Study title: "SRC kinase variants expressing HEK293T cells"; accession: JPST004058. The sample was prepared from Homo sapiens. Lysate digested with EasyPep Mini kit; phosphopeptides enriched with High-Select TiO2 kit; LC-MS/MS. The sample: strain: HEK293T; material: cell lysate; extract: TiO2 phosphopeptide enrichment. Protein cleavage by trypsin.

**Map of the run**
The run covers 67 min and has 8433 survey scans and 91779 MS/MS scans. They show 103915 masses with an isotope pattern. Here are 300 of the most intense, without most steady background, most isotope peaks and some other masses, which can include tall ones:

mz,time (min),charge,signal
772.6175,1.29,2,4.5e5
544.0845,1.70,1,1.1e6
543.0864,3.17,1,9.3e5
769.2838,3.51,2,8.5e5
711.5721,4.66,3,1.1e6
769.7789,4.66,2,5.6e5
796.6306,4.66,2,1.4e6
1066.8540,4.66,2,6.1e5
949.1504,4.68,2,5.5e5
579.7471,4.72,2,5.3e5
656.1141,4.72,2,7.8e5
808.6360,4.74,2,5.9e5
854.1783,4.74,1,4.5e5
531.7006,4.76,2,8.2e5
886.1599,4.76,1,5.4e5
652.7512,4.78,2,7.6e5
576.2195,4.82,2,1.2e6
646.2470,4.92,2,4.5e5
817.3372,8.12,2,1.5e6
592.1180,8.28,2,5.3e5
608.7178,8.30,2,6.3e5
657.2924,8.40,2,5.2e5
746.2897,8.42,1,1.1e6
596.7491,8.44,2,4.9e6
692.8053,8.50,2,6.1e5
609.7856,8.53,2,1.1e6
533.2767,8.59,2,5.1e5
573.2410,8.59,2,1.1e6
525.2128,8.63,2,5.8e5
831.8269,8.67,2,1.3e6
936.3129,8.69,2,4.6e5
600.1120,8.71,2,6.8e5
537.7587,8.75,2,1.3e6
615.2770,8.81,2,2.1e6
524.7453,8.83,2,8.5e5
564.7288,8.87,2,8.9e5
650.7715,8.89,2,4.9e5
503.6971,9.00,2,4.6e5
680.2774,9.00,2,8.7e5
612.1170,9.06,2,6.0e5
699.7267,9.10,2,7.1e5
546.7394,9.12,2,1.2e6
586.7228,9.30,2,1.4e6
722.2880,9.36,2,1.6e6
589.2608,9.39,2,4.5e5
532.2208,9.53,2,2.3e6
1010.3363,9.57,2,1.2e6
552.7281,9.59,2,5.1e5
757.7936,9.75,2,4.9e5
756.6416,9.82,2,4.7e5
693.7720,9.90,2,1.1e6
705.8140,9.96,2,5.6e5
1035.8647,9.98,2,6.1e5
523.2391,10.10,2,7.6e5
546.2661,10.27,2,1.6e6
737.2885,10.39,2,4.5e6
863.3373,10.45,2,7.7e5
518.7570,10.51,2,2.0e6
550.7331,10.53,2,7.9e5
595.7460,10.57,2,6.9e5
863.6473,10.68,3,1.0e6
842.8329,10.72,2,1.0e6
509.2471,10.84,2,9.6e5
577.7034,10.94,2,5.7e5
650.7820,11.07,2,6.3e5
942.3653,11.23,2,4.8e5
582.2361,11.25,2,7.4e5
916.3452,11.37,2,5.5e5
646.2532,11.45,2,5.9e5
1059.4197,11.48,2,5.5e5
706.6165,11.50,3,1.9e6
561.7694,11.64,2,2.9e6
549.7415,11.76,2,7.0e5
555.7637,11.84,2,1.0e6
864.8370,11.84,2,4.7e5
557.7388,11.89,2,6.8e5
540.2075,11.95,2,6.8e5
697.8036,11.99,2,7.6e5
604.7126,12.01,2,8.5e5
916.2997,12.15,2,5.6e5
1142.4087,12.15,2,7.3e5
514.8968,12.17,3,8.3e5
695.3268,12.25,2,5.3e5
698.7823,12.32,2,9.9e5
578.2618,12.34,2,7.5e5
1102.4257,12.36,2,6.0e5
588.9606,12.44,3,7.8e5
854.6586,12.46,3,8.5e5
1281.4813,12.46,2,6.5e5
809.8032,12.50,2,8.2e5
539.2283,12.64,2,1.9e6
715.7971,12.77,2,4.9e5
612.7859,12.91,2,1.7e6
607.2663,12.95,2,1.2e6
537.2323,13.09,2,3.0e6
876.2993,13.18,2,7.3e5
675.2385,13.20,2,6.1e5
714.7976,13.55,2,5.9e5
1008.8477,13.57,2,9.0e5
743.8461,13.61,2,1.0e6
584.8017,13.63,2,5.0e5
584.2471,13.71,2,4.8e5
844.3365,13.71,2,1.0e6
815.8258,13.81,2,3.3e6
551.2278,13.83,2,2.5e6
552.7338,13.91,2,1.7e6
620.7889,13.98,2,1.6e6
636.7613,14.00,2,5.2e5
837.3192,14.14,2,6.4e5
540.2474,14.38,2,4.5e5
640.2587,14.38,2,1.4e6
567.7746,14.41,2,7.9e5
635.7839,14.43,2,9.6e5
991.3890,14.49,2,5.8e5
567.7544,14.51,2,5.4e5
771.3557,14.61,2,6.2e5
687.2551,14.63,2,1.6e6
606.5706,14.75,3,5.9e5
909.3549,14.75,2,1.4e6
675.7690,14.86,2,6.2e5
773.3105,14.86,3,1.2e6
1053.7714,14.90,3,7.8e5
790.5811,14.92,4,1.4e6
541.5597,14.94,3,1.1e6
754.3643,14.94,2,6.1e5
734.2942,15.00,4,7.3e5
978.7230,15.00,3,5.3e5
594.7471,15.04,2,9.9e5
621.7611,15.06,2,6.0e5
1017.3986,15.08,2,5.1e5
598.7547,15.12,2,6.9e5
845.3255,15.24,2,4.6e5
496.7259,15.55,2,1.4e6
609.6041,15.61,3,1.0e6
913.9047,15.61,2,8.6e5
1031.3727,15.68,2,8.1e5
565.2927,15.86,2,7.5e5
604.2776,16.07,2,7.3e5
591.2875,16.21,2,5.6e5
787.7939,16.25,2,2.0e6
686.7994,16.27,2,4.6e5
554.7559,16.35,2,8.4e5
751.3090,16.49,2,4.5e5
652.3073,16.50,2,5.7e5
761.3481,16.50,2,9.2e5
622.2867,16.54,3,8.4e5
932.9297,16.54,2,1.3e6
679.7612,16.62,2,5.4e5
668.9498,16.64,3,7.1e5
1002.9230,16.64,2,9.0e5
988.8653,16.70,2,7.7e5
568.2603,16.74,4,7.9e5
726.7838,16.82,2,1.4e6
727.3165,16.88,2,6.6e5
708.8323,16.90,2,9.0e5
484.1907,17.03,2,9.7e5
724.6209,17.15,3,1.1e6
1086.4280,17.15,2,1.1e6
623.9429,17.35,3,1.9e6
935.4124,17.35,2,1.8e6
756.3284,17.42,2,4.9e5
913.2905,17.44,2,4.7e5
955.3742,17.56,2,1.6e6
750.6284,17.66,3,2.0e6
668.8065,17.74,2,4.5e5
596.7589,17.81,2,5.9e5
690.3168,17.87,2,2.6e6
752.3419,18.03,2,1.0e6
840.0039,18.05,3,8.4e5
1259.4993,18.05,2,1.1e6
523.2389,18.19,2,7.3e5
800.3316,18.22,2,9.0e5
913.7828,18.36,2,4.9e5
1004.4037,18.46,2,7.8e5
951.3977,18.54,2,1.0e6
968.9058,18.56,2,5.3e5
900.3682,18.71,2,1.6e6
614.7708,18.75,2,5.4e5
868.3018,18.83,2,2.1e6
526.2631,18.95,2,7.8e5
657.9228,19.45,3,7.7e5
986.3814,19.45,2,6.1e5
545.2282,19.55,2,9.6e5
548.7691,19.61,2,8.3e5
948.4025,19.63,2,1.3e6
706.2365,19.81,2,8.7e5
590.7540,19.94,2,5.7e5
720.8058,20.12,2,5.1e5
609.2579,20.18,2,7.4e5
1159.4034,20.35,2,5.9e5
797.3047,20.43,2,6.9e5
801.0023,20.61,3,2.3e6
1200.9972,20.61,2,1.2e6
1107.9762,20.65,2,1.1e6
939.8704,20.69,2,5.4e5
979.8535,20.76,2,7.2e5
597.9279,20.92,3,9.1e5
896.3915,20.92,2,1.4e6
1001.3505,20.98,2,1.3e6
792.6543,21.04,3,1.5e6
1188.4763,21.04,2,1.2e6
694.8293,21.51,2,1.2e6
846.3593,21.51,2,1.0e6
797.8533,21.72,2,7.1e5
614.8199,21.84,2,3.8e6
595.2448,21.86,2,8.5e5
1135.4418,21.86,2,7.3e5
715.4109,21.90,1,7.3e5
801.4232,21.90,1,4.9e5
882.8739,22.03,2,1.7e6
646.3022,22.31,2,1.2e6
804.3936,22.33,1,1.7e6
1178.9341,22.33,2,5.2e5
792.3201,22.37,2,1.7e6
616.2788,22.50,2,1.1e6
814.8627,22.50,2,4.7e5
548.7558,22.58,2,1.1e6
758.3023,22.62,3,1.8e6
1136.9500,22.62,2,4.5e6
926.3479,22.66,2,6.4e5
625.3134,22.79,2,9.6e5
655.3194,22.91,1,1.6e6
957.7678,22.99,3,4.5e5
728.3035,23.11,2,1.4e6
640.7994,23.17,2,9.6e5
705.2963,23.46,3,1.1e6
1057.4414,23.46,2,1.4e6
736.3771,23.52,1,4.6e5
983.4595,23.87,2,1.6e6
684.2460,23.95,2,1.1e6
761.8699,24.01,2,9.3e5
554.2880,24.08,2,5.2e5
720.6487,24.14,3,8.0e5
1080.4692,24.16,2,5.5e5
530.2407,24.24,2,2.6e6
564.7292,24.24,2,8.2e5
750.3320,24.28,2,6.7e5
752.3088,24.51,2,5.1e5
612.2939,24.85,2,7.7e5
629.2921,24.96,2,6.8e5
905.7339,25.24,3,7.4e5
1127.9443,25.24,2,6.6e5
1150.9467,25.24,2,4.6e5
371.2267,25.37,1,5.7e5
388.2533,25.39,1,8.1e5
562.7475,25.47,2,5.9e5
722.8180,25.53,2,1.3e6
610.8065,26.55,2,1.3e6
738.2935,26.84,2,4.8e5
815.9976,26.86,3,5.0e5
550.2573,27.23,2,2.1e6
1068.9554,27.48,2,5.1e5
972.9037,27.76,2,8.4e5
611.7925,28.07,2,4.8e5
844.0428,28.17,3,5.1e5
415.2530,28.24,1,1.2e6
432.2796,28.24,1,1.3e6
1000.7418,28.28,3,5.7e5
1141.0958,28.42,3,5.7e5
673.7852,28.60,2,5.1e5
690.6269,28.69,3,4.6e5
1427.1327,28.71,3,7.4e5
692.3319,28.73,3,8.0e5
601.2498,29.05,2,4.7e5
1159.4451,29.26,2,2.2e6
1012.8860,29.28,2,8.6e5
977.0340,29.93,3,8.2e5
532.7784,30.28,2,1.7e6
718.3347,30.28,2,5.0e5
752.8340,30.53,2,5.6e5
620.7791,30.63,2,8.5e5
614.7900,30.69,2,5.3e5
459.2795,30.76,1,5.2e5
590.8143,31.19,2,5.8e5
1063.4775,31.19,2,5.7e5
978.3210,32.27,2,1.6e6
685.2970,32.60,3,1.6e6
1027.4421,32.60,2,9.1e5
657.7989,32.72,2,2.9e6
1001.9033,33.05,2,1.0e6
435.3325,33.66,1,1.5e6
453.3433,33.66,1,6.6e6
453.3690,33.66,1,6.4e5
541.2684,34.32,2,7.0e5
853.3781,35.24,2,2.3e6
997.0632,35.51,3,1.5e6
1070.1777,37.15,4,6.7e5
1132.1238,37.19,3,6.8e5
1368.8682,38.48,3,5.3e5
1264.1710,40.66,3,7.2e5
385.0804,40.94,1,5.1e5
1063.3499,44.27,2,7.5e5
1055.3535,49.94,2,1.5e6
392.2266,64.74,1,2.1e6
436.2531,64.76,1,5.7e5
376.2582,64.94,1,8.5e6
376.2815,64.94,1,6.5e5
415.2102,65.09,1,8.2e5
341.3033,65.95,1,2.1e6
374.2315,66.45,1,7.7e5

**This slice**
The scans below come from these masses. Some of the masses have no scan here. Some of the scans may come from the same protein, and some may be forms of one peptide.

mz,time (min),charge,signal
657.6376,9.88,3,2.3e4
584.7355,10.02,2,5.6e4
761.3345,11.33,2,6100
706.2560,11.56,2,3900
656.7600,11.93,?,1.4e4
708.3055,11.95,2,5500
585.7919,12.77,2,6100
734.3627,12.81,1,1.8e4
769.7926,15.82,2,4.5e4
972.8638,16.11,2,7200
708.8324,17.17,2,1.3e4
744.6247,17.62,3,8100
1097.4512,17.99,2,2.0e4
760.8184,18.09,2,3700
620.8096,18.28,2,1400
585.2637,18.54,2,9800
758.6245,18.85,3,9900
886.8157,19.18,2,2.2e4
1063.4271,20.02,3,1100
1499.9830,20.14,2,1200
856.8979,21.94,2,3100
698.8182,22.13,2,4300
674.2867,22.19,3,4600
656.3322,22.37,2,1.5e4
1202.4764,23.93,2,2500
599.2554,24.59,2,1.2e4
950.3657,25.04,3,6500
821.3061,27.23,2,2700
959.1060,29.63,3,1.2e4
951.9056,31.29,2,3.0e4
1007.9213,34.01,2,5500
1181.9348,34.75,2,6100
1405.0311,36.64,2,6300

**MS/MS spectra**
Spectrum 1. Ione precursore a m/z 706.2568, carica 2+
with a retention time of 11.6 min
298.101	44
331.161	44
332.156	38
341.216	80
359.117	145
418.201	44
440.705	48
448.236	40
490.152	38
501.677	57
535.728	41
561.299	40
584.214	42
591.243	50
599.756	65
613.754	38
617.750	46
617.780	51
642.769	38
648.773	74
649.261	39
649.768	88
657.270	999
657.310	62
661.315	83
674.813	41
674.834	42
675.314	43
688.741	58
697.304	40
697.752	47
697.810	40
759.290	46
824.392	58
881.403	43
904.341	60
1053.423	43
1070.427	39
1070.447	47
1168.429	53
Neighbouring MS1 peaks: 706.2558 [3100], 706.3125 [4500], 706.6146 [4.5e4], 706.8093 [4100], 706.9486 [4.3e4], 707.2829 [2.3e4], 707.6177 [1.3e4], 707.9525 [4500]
Top candidate: DQDMYSDKS(+79.97)DK (very likely); DQDMYS(+79.97)DKSDK (long shot)
Source protein: Oxysterol-binding protein-related protein 8 (OSBPL8, Q9BZF1)
Fragment assignments under the best match:
331.161  y3-H3PO4
359.117  b3
490.152  b4
535.728  y9-H3PO4++
584.214  b10-H3PO4++
599.756  y10-H3PO4++
657.270  p-H3PO4++
661.315  y6-H3PO4
697.752  p-NH3++
759.290  y6
824.392  y7-H3PO4
904.341  y7-H2O
1070.447  y9-H3PO4
1168.429  y9

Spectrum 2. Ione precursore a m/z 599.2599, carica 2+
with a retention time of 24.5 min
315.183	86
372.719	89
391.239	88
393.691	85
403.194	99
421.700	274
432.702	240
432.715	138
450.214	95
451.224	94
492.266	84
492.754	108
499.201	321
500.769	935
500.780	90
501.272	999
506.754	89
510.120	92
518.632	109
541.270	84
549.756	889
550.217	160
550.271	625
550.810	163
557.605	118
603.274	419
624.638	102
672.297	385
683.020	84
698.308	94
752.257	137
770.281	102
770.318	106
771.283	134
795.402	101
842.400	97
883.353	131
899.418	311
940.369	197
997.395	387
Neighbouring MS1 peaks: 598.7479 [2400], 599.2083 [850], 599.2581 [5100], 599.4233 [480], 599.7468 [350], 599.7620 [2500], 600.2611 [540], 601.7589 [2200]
Top candidate: SLGGIS(+79.97)PSEDR (near certain)
Source protein: Unconventional myosin-IXa (MYO9A, B2RTY4)
Fragment assignments:
421.700  y8-H3PO4++
450.214  y9-H3PO4++
499.201  y9++
506.754  y10-H3PO4++
550.271  p-H3PO4++
603.274  y5
672.297  y6-H3PO4
752.257  y6-H2O
770.281  y6
842.400  y8-H3PO4
883.353  y7
899.418  y9-H3PO4
940.369  y8
997.395  y9

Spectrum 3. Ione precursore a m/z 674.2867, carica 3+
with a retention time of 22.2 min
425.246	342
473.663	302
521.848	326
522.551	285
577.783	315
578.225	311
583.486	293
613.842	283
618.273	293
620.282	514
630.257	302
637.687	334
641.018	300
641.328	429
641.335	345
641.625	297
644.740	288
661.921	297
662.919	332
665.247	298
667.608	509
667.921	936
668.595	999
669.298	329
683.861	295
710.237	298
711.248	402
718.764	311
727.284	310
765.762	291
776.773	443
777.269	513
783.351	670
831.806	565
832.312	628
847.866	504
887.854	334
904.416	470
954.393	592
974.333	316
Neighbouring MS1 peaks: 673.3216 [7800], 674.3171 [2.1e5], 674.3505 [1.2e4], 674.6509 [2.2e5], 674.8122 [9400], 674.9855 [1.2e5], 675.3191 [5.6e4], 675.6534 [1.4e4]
Top candidate: ISY(+79.97)QRDSDENLTDAEGK (long shot); ISYQRDS(+79.97)DENLTDAEGK (long shot); IS(+79.97)YQRDSDENLTDAEGK (long shot)
Source protein: Cell division cycle-associated protein 2 (CDCA2, Q69YH5), if the peptide is right
Fragment assignments under the best match:
620.282  y6
641.625  p-H3PO4+++
644.740  b10++
954.393  y16++

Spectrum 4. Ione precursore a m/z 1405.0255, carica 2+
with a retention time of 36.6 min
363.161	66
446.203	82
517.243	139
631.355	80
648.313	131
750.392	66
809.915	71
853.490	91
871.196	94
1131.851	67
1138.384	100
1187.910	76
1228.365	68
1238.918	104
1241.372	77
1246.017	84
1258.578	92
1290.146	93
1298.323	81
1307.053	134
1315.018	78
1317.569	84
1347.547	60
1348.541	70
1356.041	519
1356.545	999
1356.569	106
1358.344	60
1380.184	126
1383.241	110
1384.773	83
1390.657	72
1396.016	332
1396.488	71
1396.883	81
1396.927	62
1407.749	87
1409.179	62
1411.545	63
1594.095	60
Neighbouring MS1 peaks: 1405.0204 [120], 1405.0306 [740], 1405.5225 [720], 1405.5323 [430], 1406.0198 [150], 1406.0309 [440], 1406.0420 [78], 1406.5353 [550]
Top candidate: NTFTAWSDEES(+79.97)DY(+79.97)EIDDRDVNK (long shot); NTFTAWS(+79.97)DEESDY(+79.97)EIDDRDVNK (long shot); NTFT(+79.97)AWSDEESDY(+79.97)EIDDRDVNK (long shot); NTFTAWS(+79.97)DEES(+79.97)DYEIDDRDVNK (long shot)
Source protein: La-related protein 1 (LARP1, Q6PKG0), if the peptide is right
Fragment assignments under the best match:
363.161  b3
446.203  b4-H2O
517.243  b5-H2O
631.355  y5
1356.041  p-H3PO4++
1356.545  p-H3PO4++ isotope
1396.016  p-H2O++

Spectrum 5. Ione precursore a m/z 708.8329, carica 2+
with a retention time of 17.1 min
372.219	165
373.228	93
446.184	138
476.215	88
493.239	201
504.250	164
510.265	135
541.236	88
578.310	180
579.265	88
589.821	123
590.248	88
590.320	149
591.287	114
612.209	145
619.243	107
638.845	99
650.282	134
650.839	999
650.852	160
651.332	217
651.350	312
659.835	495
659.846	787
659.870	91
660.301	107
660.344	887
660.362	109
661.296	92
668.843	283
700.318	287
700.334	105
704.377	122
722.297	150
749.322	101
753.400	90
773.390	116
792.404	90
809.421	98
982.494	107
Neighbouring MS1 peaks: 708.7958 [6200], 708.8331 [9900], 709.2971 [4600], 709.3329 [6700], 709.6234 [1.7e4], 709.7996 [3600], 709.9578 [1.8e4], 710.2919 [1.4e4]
Top candidate: RYPSSIS(+79.97)SSPQK (long shot); RYPSSISSS(+79.97)PQK (long shot); RYPSSISS(+79.97)SPQK (long shot)
Source protein: Ubiquitin-associated protein 2-like (UBAP2L, Q14157)
Fragment assignments under the best match:
372.219  y3
504.250  b4
591.287  b5
659.846  p-H3PO4++
660.344  p-H3PO4++ isotope
700.318  p-NH3++
704.377  b6
773.390  b7-H3PO4

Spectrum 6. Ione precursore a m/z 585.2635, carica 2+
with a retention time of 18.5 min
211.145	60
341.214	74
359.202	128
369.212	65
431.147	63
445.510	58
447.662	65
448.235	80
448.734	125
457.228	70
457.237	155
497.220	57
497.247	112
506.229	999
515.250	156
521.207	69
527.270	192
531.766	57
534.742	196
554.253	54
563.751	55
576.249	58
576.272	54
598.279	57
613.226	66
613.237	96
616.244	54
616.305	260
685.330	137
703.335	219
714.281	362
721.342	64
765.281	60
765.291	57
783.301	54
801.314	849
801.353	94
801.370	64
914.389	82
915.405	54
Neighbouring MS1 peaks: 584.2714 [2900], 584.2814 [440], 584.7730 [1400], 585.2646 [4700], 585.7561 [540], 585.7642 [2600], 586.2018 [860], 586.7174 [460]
Top candidate: TGPLSTSS(+79.97)PSR (very likely); TGPLSTS(+79.97)SPSR (long shot)
Source protein: Structure-specific endonuclease subunit SLX4 (SLX4, Q8IY92)
Fragment assignments under the best match:
211.145  int PL
359.202  y3
369.212  b4
457.237  y9-H3PO4++
497.220  y9-H2O++
506.229  y9++
515.250  y5-H3PO4
534.742  y10++
576.249  p-H2O++
613.237  y5
616.305  y6-H3PO4
703.335  y7-H3PO4
714.281  y6
783.301  y7-H2O
801.314  y7
914.389  y8

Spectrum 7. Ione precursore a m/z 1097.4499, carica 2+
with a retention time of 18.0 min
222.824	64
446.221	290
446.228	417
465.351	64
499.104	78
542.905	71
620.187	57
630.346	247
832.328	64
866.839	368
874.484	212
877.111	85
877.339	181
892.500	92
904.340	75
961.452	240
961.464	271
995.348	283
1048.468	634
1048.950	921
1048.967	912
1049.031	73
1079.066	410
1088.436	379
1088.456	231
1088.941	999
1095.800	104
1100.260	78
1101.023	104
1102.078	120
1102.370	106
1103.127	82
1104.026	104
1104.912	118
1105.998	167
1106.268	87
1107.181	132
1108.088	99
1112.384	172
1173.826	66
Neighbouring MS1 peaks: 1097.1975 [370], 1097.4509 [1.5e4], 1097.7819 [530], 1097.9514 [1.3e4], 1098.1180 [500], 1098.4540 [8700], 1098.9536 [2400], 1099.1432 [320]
Top candidate: (-17.03)-QRGS(+79.97)ETGSETHESDLAPSDK (long shot); (-17.03)-QRGSETGS(+79.97)ETHESDLAPSDK (long shot); (-17.03)-QRGSET(+79.97)GSETHESDLAPSDK (long shot)
Source protein: Protein PRRC2A (PRRC2A, P48634), if the peptide is right
Fragment assignments under the best match:
446.228  y4
630.346  y6
961.452  y9
995.348  b9
1048.468  p-H3PO4++
1048.967  p-H3PO4++ isotope
1088.436  p-H2O++
1088.941  p-NH3++

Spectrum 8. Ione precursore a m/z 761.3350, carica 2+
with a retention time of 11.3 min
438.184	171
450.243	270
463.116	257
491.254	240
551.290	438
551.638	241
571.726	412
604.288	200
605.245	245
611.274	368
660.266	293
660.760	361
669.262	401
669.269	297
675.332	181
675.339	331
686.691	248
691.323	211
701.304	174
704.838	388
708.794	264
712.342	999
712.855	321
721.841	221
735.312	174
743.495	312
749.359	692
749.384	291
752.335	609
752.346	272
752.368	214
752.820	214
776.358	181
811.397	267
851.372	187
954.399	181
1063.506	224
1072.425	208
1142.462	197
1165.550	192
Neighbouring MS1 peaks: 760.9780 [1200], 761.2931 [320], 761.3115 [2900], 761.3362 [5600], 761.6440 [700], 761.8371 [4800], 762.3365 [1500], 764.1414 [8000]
Top candidate: ALQHTES(+79.97)PSETNK (very likely); ALQHT(+79.97)ESPSETNK (long shot)
Source protein: E3 ubiquitin-protein ligase TRIP12 (TRIP12, Q14669)
Fragment assignments under the best match:
450.243  b4
491.254  y4
551.290  b5
571.726  b10-H2O++
605.245  y10++
660.266  y11-H2O++
660.760  y11-NH3++
669.269  y11++
675.332  y6
712.342  p-H3PO4++
749.359  b7-H3PO4
752.335  p-H2O++
752.820  p-NH3++
1072.425  y9
1142.462  b10-H2O

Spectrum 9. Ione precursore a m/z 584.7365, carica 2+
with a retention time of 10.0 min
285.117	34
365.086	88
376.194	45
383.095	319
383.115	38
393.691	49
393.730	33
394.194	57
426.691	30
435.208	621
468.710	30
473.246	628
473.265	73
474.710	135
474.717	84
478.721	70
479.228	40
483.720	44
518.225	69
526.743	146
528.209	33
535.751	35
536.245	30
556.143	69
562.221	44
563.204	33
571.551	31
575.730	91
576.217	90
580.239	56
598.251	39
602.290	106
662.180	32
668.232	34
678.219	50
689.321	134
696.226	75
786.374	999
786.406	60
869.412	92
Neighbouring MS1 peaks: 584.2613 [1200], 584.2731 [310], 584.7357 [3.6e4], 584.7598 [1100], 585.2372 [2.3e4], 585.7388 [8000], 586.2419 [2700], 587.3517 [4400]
Top candidate: NST(+79.97)PSEPGSGR (very likely); NS(+79.97)TPSEPGSGR (long shot)
Source protein: Hepatoma-derived growth factor (HDGF, P51858)
Fragment assignments under the best match:
285.117  b3-H3PO4
365.086  b3-H2O
376.194  y4
383.095  b3
393.691  y8++
435.208  y9-H3PO4++
473.246  y5
478.721  y10-H3PO4++
535.751  p-H3PO4++
575.730  p-H2O++
576.217  p-NH3++
598.251  b6-H3PO4
602.290  y6
668.232  a6
678.219  b6-H2O
689.321  y7
696.226  b6
786.374  y8
869.412  y9-H3PO4

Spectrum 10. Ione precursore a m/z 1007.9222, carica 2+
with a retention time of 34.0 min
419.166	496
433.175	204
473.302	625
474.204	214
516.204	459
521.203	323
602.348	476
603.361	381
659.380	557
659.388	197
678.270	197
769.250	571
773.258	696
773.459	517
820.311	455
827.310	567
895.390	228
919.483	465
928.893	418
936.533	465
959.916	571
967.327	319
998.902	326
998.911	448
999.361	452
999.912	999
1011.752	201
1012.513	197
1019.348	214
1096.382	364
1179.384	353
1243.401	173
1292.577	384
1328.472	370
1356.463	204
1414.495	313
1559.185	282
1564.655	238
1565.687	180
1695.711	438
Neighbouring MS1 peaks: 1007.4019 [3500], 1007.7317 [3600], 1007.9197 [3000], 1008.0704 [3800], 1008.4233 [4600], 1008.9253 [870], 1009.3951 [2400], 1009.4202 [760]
Top candidate: TGYES(+79.97)GEYEM(+15.99)LGEGLGVK (toss-up); TGYESGEY(+79.97)EM(+15.99)LGEGLGVK (long shot)
Source protein: Dynactin subunit 2 (DCTN2, Q13561)
Fragment assignments under the best match:
433.175  b4-H2O
473.302  y5
602.348  y6
659.380  y7
919.483  y9
928.893  y16++
967.327  b8
998.911  p-H2O++
1179.384  b10-CH4SO
1243.401  b10
1328.472  a11
1356.463  b11
1564.655  y14

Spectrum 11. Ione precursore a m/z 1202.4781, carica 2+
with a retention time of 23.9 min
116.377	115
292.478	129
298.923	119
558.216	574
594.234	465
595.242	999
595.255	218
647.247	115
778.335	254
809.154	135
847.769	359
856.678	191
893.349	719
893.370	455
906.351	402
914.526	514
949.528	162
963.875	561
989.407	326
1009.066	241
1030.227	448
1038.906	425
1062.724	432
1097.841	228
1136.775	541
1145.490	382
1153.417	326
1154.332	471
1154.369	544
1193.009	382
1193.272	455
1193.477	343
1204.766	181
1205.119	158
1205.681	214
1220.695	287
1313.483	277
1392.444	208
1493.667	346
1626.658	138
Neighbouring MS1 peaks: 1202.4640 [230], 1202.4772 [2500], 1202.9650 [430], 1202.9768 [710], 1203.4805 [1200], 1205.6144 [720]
Top candidate: SEVYDPSDPTGSDS(+79.97)SAPGSSPER (long shot); SEVYDPSDPTGSDSS(+79.97)APGSSPER (long shot); SEVYDPSDPTGSDSSAPGSS(+79.97)PER (long shot)
Source protein: PHD and RING finger domain-containing protein 1 (PHRF1, Q9P1Y6), if the peptide is right
Fragment assignments under the best match:
594.234  b5
778.335  b7
893.349  b8
1193.477  p-H2O++
1313.483  y13
1626.658  y16

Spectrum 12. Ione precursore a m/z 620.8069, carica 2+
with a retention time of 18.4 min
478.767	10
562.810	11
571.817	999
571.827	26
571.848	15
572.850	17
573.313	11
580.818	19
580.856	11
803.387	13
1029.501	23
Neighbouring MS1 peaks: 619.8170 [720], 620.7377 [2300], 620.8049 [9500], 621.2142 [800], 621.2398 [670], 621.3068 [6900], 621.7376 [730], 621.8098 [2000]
Top candidate: SVIESNRIS(+79.97)R (long shot); SVIES(+79.97)NRISR (long shot)
Source protein: Unconventional myosin-IXa (MYO9A, B2RTY4), if the peptide is right
Fragment assignments under the best match:
478.767  y8-H3PO4++
571.817  p-H3PO4++

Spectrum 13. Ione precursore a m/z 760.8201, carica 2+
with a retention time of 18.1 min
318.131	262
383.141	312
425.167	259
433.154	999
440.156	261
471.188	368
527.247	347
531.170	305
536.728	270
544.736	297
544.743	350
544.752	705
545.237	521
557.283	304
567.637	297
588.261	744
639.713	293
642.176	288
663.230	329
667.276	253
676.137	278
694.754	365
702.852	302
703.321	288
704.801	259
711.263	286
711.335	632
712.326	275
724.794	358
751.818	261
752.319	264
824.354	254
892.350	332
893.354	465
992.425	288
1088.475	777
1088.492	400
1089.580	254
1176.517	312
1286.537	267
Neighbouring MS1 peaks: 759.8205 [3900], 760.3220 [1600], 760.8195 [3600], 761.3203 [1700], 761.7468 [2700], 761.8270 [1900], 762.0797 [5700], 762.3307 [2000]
Top candidate: SEESPVY(+79.97)SNSSVR (likely); SEESPVYS(+79.97)NSSVR (long shot)
Source protein: Centromere protein C (CENPC, Q03188), if the peptide is right
Fragment assignments under the best match:
318.131  a3
433.154  b4
440.156  int PVY(+79.97)
544.743  y9++
588.261  y10++
751.818  p-H2O++
752.319  p-H2O++ isotope
892.350  y7
1088.475  y9
1286.537  y11-H2O

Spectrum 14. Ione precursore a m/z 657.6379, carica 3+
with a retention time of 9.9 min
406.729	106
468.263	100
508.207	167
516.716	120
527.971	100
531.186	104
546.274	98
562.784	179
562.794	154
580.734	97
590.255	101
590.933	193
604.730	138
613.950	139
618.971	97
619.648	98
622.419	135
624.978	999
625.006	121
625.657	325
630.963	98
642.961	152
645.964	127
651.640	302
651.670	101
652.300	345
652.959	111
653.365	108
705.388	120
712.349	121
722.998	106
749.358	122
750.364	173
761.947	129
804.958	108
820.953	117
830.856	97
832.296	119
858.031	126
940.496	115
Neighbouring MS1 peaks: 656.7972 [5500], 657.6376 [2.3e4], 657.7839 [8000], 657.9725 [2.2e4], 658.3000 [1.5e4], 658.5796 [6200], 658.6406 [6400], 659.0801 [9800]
Top candidate: ALQHTES(+79.97)PSETNKPHSK (likely); ALQHT(+79.97)ESPSETNKPHSK (long shot)
Source protein: E3 ubiquitin-protein ligase TRIP12 (TRIP12, Q14669)
Fragment assignments under the best match:
468.263  y4
562.784  y10++
580.734  b10++
624.978  p-H3PO4+++
651.640  p-H2O+++
712.349  y13-H3PO4++
749.358  b7-H3PO4
940.496  y8

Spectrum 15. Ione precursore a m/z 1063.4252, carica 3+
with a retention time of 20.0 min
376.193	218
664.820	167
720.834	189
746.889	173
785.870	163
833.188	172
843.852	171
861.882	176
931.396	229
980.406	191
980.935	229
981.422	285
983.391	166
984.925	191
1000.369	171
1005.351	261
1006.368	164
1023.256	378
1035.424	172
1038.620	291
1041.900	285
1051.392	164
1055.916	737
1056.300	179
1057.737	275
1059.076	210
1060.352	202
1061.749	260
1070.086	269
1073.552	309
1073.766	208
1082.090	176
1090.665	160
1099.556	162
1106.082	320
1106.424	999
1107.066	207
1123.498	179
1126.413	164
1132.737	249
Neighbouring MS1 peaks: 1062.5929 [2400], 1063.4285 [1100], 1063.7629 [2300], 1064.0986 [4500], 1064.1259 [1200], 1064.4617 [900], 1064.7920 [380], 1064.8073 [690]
Top candidate: GSQGGGGGGSSSSSVVSSGGDEGYGTGGGGSS(+79.97)ATSGGR (long shot); GSQGGGGGGSSSSSVVSSGGDEGYGTGGGGS(+79.97)SATSGGR (long shot); GSQGGGGGGSSSSSVVSSGGDEGYGTGGGGSSAT(+79.97)SGGR (long shot)
Source protein: Zinc finger protein AEBP2 (AEBP2, Q6ZN18), if the peptide is right
Fragment assignments under the best match:
376.193  y4
1057.737  p-NH3+++

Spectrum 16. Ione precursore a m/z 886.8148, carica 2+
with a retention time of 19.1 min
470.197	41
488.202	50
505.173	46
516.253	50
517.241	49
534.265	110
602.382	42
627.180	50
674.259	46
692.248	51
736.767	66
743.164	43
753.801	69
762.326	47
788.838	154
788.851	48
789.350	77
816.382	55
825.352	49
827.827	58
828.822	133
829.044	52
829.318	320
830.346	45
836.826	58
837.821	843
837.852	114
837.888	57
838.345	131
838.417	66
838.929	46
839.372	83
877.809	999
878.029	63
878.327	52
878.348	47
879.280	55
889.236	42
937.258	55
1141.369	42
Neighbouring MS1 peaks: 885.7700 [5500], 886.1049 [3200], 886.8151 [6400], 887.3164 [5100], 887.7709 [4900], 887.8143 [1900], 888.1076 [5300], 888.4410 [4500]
Top candidate: ERSDS(+79.97)GGSSS(+79.97)EPFDR (long shot); ERSDS(+79.97)GGSS(+79.97)SEPFDR (long shot); ERS(+79.97)DSGGSSS(+79.97)EPFDR (long shot); ERSDS(+79.97)GGS(+79.97)SSEPFDR (long shot)
Source protein: Protein PRRC2A (PRRC2A, P48634), if the peptide is right
Fragment assignments under the best match:
470.197  b4-H2O
488.202  b4
516.253  y4-H2O
517.241  y4-NH3
534.265  y4
837.821  p-H3PO4++
877.809  p-H2O++
1141.369  b11-H3PO4

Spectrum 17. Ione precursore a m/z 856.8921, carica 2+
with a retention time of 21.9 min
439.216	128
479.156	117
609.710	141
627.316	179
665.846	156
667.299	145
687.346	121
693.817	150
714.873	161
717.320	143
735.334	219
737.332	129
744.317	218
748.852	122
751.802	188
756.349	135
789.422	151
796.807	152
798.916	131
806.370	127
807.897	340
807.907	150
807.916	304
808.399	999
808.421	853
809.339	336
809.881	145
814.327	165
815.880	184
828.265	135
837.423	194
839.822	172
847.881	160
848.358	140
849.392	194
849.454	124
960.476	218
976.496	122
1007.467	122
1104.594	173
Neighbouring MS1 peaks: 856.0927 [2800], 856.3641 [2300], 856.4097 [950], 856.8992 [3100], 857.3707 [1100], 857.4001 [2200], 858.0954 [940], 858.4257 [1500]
Top candidate: SES(+79.97)PQKEDGLSSQLK (toss-up); S(+79.97)ESPQKEDGLSSQLK (long shot)
Source protein: Msx2-interacting protein (SPEN, Q96T58), if the peptide is right
Fragment assignments under the best match:
748.852  y13++
807.897  p-H3PO4++
847.881  p-H2O++
976.496  y9
1104.594  y10

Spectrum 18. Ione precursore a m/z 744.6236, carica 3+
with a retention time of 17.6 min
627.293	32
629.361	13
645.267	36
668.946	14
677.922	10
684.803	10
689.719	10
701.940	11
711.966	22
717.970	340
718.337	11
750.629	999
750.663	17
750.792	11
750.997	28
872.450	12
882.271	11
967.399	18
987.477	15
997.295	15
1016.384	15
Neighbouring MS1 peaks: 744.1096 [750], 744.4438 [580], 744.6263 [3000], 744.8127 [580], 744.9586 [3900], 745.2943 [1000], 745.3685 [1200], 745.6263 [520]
Top candidate: not identified

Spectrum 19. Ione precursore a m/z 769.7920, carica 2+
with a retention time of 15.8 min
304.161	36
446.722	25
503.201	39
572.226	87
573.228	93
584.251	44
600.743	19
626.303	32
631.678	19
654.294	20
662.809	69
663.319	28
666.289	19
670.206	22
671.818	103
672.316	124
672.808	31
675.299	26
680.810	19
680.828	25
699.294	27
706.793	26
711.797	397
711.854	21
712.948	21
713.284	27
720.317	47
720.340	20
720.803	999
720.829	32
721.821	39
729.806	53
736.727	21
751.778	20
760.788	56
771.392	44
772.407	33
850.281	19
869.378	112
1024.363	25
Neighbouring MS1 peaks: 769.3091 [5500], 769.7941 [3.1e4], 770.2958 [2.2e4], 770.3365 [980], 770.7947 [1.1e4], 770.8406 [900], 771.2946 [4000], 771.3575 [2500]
Top candidate: GREC(+57.02)S(+79.97)PTSS(+79.97)LER (toss-up); GREC(+57.02)S(+79.97)PT(+79.97)SSLER (long shot); GREC(+57.02)S(+79.97)PTS(+79.97)SLER (long shot)
Source protein: PHD and RING finger domain-containing protein 1 (PHRF1, Q9P1Y6)
Fragment assignments under the best match:
304.161  y2
503.201  b4
572.226  b5-H3PO4
584.251  y4
670.206  b5
720.803  p-H3PO4++
760.788  p-H2O++
771.392  y7-H3PO4
850.281  b7-H2O
869.378  y7
1024.363  b9-H3PO4

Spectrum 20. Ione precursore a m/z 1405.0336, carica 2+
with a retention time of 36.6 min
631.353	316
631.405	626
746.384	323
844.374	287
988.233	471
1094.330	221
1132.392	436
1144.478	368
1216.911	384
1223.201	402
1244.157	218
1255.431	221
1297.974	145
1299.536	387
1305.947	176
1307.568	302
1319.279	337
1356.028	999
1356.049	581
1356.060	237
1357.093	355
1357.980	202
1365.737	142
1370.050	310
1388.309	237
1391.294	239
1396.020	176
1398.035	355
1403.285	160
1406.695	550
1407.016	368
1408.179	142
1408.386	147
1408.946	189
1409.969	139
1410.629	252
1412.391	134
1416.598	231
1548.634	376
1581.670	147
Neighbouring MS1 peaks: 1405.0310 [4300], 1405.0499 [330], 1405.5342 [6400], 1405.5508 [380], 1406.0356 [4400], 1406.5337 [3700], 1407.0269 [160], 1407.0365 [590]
Top candidate: NTFTAWS(+79.97)DEESDY(+79.97)EIDDRDVNK (long shot); NTFT(+79.97)AWSDEESDY(+79.97)EIDDRDVNK (long shot); NT(+79.97)FTAWSDEESDY(+79.97)EIDDRDVNK (long shot)
Source protein: La-related protein 1 (LARP1, Q6PKG0), if the peptide is right
Fragment assignments under the best match:
631.353  y5
746.384  y6
844.374  y7-NH3
1132.392  b9
1216.911  b19-NH3++
1356.049  p-H3PO4++
1396.020  p-H2O++
1548.634  y12

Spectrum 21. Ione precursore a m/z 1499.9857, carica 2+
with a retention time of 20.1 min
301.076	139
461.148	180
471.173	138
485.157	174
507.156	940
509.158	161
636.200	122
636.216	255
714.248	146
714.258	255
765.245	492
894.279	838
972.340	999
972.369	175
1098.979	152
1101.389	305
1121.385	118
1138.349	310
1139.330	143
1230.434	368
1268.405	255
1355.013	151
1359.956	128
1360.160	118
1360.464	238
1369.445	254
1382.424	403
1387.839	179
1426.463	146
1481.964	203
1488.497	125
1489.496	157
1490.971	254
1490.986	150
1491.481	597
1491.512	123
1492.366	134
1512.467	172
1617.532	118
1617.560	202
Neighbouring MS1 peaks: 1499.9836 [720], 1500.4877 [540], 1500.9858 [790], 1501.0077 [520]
Top candidate: NEPEDEEEEEEEEDEDEEEEDEDE (very likely)
Source protein: High mobility group protein B2 (HMGB2, P26583)
Fragment assignments:
471.173  int EPED
507.156  y4
636.200  y5
714.258  b6
765.245  y6
894.279  y7
972.340  b8
1101.389  b9
1138.349  y9
1230.434  b10
1382.424  y11
1488.497  b12
1489.496  b12 isotope
1490.986  p-H2O++
1491.481  p-NH3++
1617.560  b13

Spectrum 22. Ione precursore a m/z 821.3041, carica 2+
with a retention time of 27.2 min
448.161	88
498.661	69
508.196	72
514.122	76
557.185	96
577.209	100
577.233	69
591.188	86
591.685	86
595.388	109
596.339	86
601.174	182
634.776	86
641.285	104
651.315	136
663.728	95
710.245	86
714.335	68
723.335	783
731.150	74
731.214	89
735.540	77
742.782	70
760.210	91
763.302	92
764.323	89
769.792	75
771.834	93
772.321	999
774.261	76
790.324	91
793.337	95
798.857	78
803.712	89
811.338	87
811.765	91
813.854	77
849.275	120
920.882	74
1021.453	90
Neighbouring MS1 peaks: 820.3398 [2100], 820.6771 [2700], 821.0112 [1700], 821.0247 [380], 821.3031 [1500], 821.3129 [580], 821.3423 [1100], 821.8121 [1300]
Top candidate: KGS(+79.97)S(+79.97)TDISEDWEK (long shot); KGSS(+79.97)T(+79.97)DISEDWEK (long shot); KGS(+79.97)ST(+79.97)DISEDWEK (long shot)
Source protein: BSD domain-containing protein 1 (BSDC1, Q9NW68), if the peptide is right
Fragment assignments under the best match:
772.321  p-H3PO4++
793.337  y6
849.275  b7
1021.453  y8

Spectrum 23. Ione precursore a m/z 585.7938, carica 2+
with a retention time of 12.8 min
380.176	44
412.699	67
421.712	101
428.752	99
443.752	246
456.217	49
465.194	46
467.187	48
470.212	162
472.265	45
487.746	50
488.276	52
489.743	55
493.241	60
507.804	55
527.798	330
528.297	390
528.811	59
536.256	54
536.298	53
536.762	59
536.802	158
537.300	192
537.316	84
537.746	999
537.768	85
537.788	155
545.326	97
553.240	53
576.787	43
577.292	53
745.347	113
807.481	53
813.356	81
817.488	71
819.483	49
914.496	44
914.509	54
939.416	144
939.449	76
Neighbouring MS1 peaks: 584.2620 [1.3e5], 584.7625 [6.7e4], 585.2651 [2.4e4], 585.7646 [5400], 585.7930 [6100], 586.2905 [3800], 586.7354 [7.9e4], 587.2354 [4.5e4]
Top candidate: VSS(+79.97)SGKPTSLK (likely); VSSS(+79.97)GKPTSLK (long shot)
Source protein: Microtubule-associated tumor suppressor 1 (MTUS1, Q9ULD2)
Fragment assignments under the best match:
443.752  y9-H3PO4++
528.297  y5-NH3
536.256  y10++
536.762  y10++ isotope
536.802  p-H3PO4++
537.300  p-H3PO4++ isotope
545.326  y5
576.787  p-H2O++
577.292  p-H2O++ isotope
817.488  y8

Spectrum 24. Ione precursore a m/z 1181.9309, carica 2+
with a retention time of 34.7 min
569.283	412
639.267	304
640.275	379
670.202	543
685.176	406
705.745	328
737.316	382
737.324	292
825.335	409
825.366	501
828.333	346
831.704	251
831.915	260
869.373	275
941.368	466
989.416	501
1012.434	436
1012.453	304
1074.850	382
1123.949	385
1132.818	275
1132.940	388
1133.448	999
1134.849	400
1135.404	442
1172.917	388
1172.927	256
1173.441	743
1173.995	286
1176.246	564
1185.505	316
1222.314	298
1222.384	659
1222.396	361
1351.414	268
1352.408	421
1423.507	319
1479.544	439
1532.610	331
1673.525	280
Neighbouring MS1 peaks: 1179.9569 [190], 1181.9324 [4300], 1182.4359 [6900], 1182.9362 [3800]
Top candidate: unknown

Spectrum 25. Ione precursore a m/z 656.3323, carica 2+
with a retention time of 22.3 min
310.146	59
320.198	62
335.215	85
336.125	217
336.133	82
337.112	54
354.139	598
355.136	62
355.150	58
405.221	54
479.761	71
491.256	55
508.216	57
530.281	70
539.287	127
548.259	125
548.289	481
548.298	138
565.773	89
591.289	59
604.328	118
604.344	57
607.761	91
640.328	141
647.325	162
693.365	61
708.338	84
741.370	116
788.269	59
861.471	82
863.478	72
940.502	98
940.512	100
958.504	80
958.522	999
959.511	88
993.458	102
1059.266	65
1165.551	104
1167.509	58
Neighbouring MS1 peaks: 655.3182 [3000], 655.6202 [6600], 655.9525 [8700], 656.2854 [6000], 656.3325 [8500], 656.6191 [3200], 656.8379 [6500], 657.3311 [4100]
Top candidate: SEHPGLSIGDTAK (near certain)
Source protein: High mobility group protein B2 (HMGB2, P26583)
Fragment assignments:
336.133  b3-H2O
354.139  b3
405.221  int HPGL
479.761  y10++
508.216  b5
539.287  y11-H2O++
548.289  y11++
604.328  y6
647.325  p-H2O++
708.338  b7
861.471  y9
940.512  y10-H2O
958.522  y10
993.458  b10
1165.551  b12

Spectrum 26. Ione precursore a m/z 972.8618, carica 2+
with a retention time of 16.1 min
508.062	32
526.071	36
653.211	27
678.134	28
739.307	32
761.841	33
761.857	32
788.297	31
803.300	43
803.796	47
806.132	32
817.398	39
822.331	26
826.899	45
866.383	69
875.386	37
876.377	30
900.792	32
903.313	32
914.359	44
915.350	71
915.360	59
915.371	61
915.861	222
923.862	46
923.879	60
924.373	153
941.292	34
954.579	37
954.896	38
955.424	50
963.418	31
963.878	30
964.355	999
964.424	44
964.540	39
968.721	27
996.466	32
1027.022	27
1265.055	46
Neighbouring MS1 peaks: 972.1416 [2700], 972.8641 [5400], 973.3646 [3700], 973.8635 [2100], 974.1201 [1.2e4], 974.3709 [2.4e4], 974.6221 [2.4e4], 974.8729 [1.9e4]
Top candidate: QIS(+79.97)EDS(+79.97)ERTGGS(+79.97)PSVR (long shot); QIS(+79.97)EDS(+79.97)ERTGGSPS(+79.97)VR (long shot); QIS(+79.97)EDSERTGGS(+79.97)PS(+79.97)VR (long shot)
Source protein: Msx2-interacting protein (SPEN, Q96T58), if the peptide is right
Fragment assignments under the best match:
653.211  b5
739.307  y7
803.300  y14-H3PO4++
803.796  y14-H3PO4++ isotope
923.879  p-H3PO4++
964.355  p-NH3++
996.466  y9

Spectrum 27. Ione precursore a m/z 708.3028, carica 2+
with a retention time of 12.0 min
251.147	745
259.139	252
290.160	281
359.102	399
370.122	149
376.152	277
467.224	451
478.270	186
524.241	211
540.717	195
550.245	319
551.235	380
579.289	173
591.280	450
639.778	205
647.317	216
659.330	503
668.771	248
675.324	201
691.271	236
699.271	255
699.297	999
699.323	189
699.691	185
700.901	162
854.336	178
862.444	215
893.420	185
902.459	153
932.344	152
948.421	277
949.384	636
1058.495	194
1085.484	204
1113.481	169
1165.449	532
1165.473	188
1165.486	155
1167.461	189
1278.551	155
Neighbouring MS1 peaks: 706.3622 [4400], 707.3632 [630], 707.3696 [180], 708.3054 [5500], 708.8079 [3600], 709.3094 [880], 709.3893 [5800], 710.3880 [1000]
Top candidate: HLSEGTNSY(+79.97)ATR (likely); HLSEGTNS(+79.97)YATR (long shot)
Source protein: MORC family CW-type zinc finger protein 3 (MORC3, Q14149)
Fragment assignments under the best match:
251.147  b2
259.139  y2-NH3
467.224  b4
524.241  b5
639.778  y11++
699.297  p-H2O++
932.344  y8-NH3
949.384  y8
1165.449  y10
1278.551  y11

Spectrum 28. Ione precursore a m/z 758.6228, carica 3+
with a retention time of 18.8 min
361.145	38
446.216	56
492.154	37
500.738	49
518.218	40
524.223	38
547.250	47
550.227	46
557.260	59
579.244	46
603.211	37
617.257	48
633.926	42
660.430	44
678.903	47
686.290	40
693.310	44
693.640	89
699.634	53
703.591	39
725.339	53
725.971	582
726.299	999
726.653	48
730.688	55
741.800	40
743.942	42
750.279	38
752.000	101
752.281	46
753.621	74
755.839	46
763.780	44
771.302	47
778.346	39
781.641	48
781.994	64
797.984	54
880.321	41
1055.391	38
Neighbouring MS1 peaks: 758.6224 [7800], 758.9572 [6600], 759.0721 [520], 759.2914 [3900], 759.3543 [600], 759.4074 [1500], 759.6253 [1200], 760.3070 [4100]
Top candidate: (-17.03)-QRGS(+79.97)ETGSETHES(+79.97)DLAPSDK (long shot); (-17.03)-QRGS(+79.97)ETGSET(+79.97)HESDLAPSDK (long shot); (-17.03)-QRGS(+79.97)ETGS(+79.97)ETHESDLAPSDK (long shot)
Source protein: Protein PRRC2A (PRRC2A, P48634), if the peptide is right
Fragment assignments under the best match:
446.216  y4
492.154  b4
725.971  p-H3PO4+++
726.299  p-H3PO4+++ isotope
778.346  y15-H3PO4++
1055.391  b19-H2O++

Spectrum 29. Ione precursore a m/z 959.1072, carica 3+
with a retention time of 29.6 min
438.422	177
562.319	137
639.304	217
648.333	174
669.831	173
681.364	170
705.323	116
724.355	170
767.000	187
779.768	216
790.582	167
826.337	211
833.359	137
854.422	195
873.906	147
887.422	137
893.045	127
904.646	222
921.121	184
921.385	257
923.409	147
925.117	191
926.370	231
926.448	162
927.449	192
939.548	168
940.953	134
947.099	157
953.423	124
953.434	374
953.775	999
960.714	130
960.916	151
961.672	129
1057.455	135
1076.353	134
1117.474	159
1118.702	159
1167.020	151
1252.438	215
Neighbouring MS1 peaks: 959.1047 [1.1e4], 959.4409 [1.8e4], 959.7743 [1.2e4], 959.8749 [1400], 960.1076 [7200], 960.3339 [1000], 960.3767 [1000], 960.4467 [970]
Top candidate: ESGVVAVS(+79.97)PEKSES(+79.97)PQKEDGLSSQLK (long shot); ESGVVAVSPEKS(+79.97)ES(+79.97)PQKEDGLSSQLK (long shot); ESGVVAVS(+79.97)PEKS(+79.97)ESPQKEDGLSSQLK (long shot)
Source protein: Msx2-interacting protein (SPEN, Q96T58), if the peptide is right
Fragment assignments under the best match:
562.319  y5
926.448  p-H3PO4+++
953.434  p-NH3+++
953.775  p-NH3+++ isotope
1117.474  y19++
1167.020  y20++

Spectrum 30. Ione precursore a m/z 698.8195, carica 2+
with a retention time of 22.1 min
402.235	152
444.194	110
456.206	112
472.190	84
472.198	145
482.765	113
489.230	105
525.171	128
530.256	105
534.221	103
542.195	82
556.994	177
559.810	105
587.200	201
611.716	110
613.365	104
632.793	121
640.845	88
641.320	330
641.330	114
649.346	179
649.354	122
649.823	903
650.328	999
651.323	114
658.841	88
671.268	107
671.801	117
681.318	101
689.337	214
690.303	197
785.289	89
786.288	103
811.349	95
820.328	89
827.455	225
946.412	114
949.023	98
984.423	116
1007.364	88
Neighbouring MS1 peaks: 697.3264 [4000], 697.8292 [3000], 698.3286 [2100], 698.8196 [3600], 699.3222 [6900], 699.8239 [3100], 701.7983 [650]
Top candidate: (-17.03)-QS(+79.97)PGHQSPLASPK (very likely)
Source protein: Zinc finger protein 687 (ZNF687, Q8N1G0)
Fragment assignments:
402.235  y4
472.190  b5-H3PO4
482.765  y9++
559.810  y11++
649.823  p-H3PO4++
650.328  p-H3PO4++ isotope
690.303  p-NH3++
827.455  y8

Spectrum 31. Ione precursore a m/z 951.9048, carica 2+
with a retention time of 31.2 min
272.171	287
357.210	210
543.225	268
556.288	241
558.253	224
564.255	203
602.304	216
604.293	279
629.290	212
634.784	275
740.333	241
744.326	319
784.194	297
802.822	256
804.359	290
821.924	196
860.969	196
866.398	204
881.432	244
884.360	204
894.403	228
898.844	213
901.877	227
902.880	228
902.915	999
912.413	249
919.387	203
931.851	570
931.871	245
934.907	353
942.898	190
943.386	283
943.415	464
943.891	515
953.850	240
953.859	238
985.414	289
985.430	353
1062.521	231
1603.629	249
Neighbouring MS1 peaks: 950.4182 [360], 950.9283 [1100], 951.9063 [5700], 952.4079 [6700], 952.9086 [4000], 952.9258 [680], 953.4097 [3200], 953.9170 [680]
Top candidate: WLEEADSSTGSPTS(+79.97)IDK (toss-up); WLEEADSSTGSPT(+79.97)SIDK (long shot); WLEEADSSTGS(+79.97)PTSIDK (long shot)
Source protein: POU domain, class 3, transcription factor 3 (POU3F3, P20264) (or a close relative)
Fragment assignments under the best match:
272.171  a2
357.210  y3-H2O
558.253  b4
629.290  b5
740.333  y6
744.326  b6
884.360  y8
902.915  p-H3PO4++
942.898  p-H2O++
943.386  p-NH3++
943.891  p-NH3++ isotope
985.430  y9
1603.629  y15

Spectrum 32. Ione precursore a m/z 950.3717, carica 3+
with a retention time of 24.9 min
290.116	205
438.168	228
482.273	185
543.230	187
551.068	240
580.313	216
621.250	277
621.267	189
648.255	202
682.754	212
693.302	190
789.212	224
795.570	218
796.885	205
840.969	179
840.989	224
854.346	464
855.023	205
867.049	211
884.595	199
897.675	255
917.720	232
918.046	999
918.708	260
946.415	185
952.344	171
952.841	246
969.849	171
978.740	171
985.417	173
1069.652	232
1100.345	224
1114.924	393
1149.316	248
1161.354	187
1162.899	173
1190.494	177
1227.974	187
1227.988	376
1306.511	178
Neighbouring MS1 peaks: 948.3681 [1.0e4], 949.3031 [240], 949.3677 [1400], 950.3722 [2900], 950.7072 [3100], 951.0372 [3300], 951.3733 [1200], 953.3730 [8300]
Top candidate: none found

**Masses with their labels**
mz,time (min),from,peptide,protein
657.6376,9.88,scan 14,ALQHTES(+79.97)PSETNKPHSK (site uncertain),TRIP12
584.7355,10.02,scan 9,NST(+79.97)PSEPGSGR (site uncertain),HDGF
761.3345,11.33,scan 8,ALQHTES(+79.97)PSETNK (site uncertain),TRIP12
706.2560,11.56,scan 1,DQDMYSDKS(+79.97)DK (site uncertain),OSBPL8
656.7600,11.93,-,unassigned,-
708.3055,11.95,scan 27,HLSEGTNSY(+79.97)ATR (site uncertain),MORC3
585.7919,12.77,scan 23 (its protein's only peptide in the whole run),VSS(+79.97)SGKPTSLK (site uncertain),MTUS1 (rests on one peptide)
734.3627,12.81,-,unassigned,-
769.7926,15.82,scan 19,GREC(+57.02)S(+79.97)PTSS(+79.97)LER (site uncertain),PHRF1
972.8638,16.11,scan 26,QIS(+79.97)EDS(+79.97)ERTGGS(+79.97)PSVR (only a guess),"SPEN, if the peptide is right"
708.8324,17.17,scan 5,RYPSSIS(+79.97)SSPQK (site uncertain),UBAP2L
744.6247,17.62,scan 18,unassigned,-
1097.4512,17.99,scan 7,(-17.03)-QRGS(+79.97)ETGSETHESDLAPSDK (only a guess),"PRRC2A, if the peptide is right"
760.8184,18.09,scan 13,SEESPVY(+79.97)SNSSVR (uncertain),"CENPC, if the peptide is right"
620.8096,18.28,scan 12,SVIESNRIS(+79.97)R (only a guess),"MYO9A, if the peptide is right"
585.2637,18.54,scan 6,TGPLSTSS(+79.97)PSR (site uncertain),SLX4
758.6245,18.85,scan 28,(-17.03)-QRGS(+79.97)ETGSETHES(+79.97)DLAPSDK (only a guess),"PRRC2A, if the peptide is right"
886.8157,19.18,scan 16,ERSDS(+79.97)GGSSS(+79.97)EPFDR (only a guess),"PRRC2A, if the peptide is right"
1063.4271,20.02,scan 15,GSQGGGGGGSSSSSVVSSGGDEGYGTGGGGSS(+79.97)ATSGGR (only a guess),"AEBP2, if the peptide is right"
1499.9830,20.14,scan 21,NEPEDEEEEEEEEDEDEEEEDEDE,HMGB2
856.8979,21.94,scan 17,SES(+79.97)PQKEDGLSSQLK (uncertain),"SPEN, if the peptide is right"
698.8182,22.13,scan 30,(-17.03)-QS(+79.97)PGHQSPLASPK,ZNF687
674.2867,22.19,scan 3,ISY(+79.97)QRDSDENLTDAEGK (only a guess),"CDCA2, if the peptide is right"
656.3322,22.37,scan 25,SEHPGLSIGDTAK,HMGB2
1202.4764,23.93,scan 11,SEVYDPSDPTGSDS(+79.97)SAPGSSPER (only a guess),"PHRF1, if the peptide is right"
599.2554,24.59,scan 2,SLGGIS(+79.97)PSEDR,MYO9A
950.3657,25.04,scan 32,unassigned,-
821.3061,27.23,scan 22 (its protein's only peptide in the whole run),KGS(+79.97)S(+79.97)TDISEDWEK (only a guess),"BSDC1, if the peptide is right (rests on one peptide)"
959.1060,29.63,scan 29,ESGVVAVS(+79.97)PEKSES(+79.97)PQKEDGLSSQLK (only a guess),"SPEN, if the peptide is right"
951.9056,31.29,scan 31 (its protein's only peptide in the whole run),WLEEADSSTGSPTS(+79.97)IDK (site uncertain),POU3F3 (or a close relative) (rests on one peptide)
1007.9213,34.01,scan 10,TGYES(+79.97)GEYEM(+15.99)LGEGLGVK (site uncertain),DCTN2
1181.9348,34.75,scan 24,unassigned,-
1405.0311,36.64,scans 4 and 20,NTFTAWS(+79.97)DEESDY(+79.97)EIDDRDVNK (only a guess),"LARP1, if the peptide is right"

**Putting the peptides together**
- Scans 8 and 14: 2 peptides of E3 ubiquitin-protein ligase TRIP12 (TRIP12, Q14669). These scans cover residues 94-110 of its 1992 residues.
- Scans 21 and 25: 2 peptides of High mobility group protein B2 (HMGB2, P26583). These scans cover residues 115-127 and 185-208 of its 209 residues.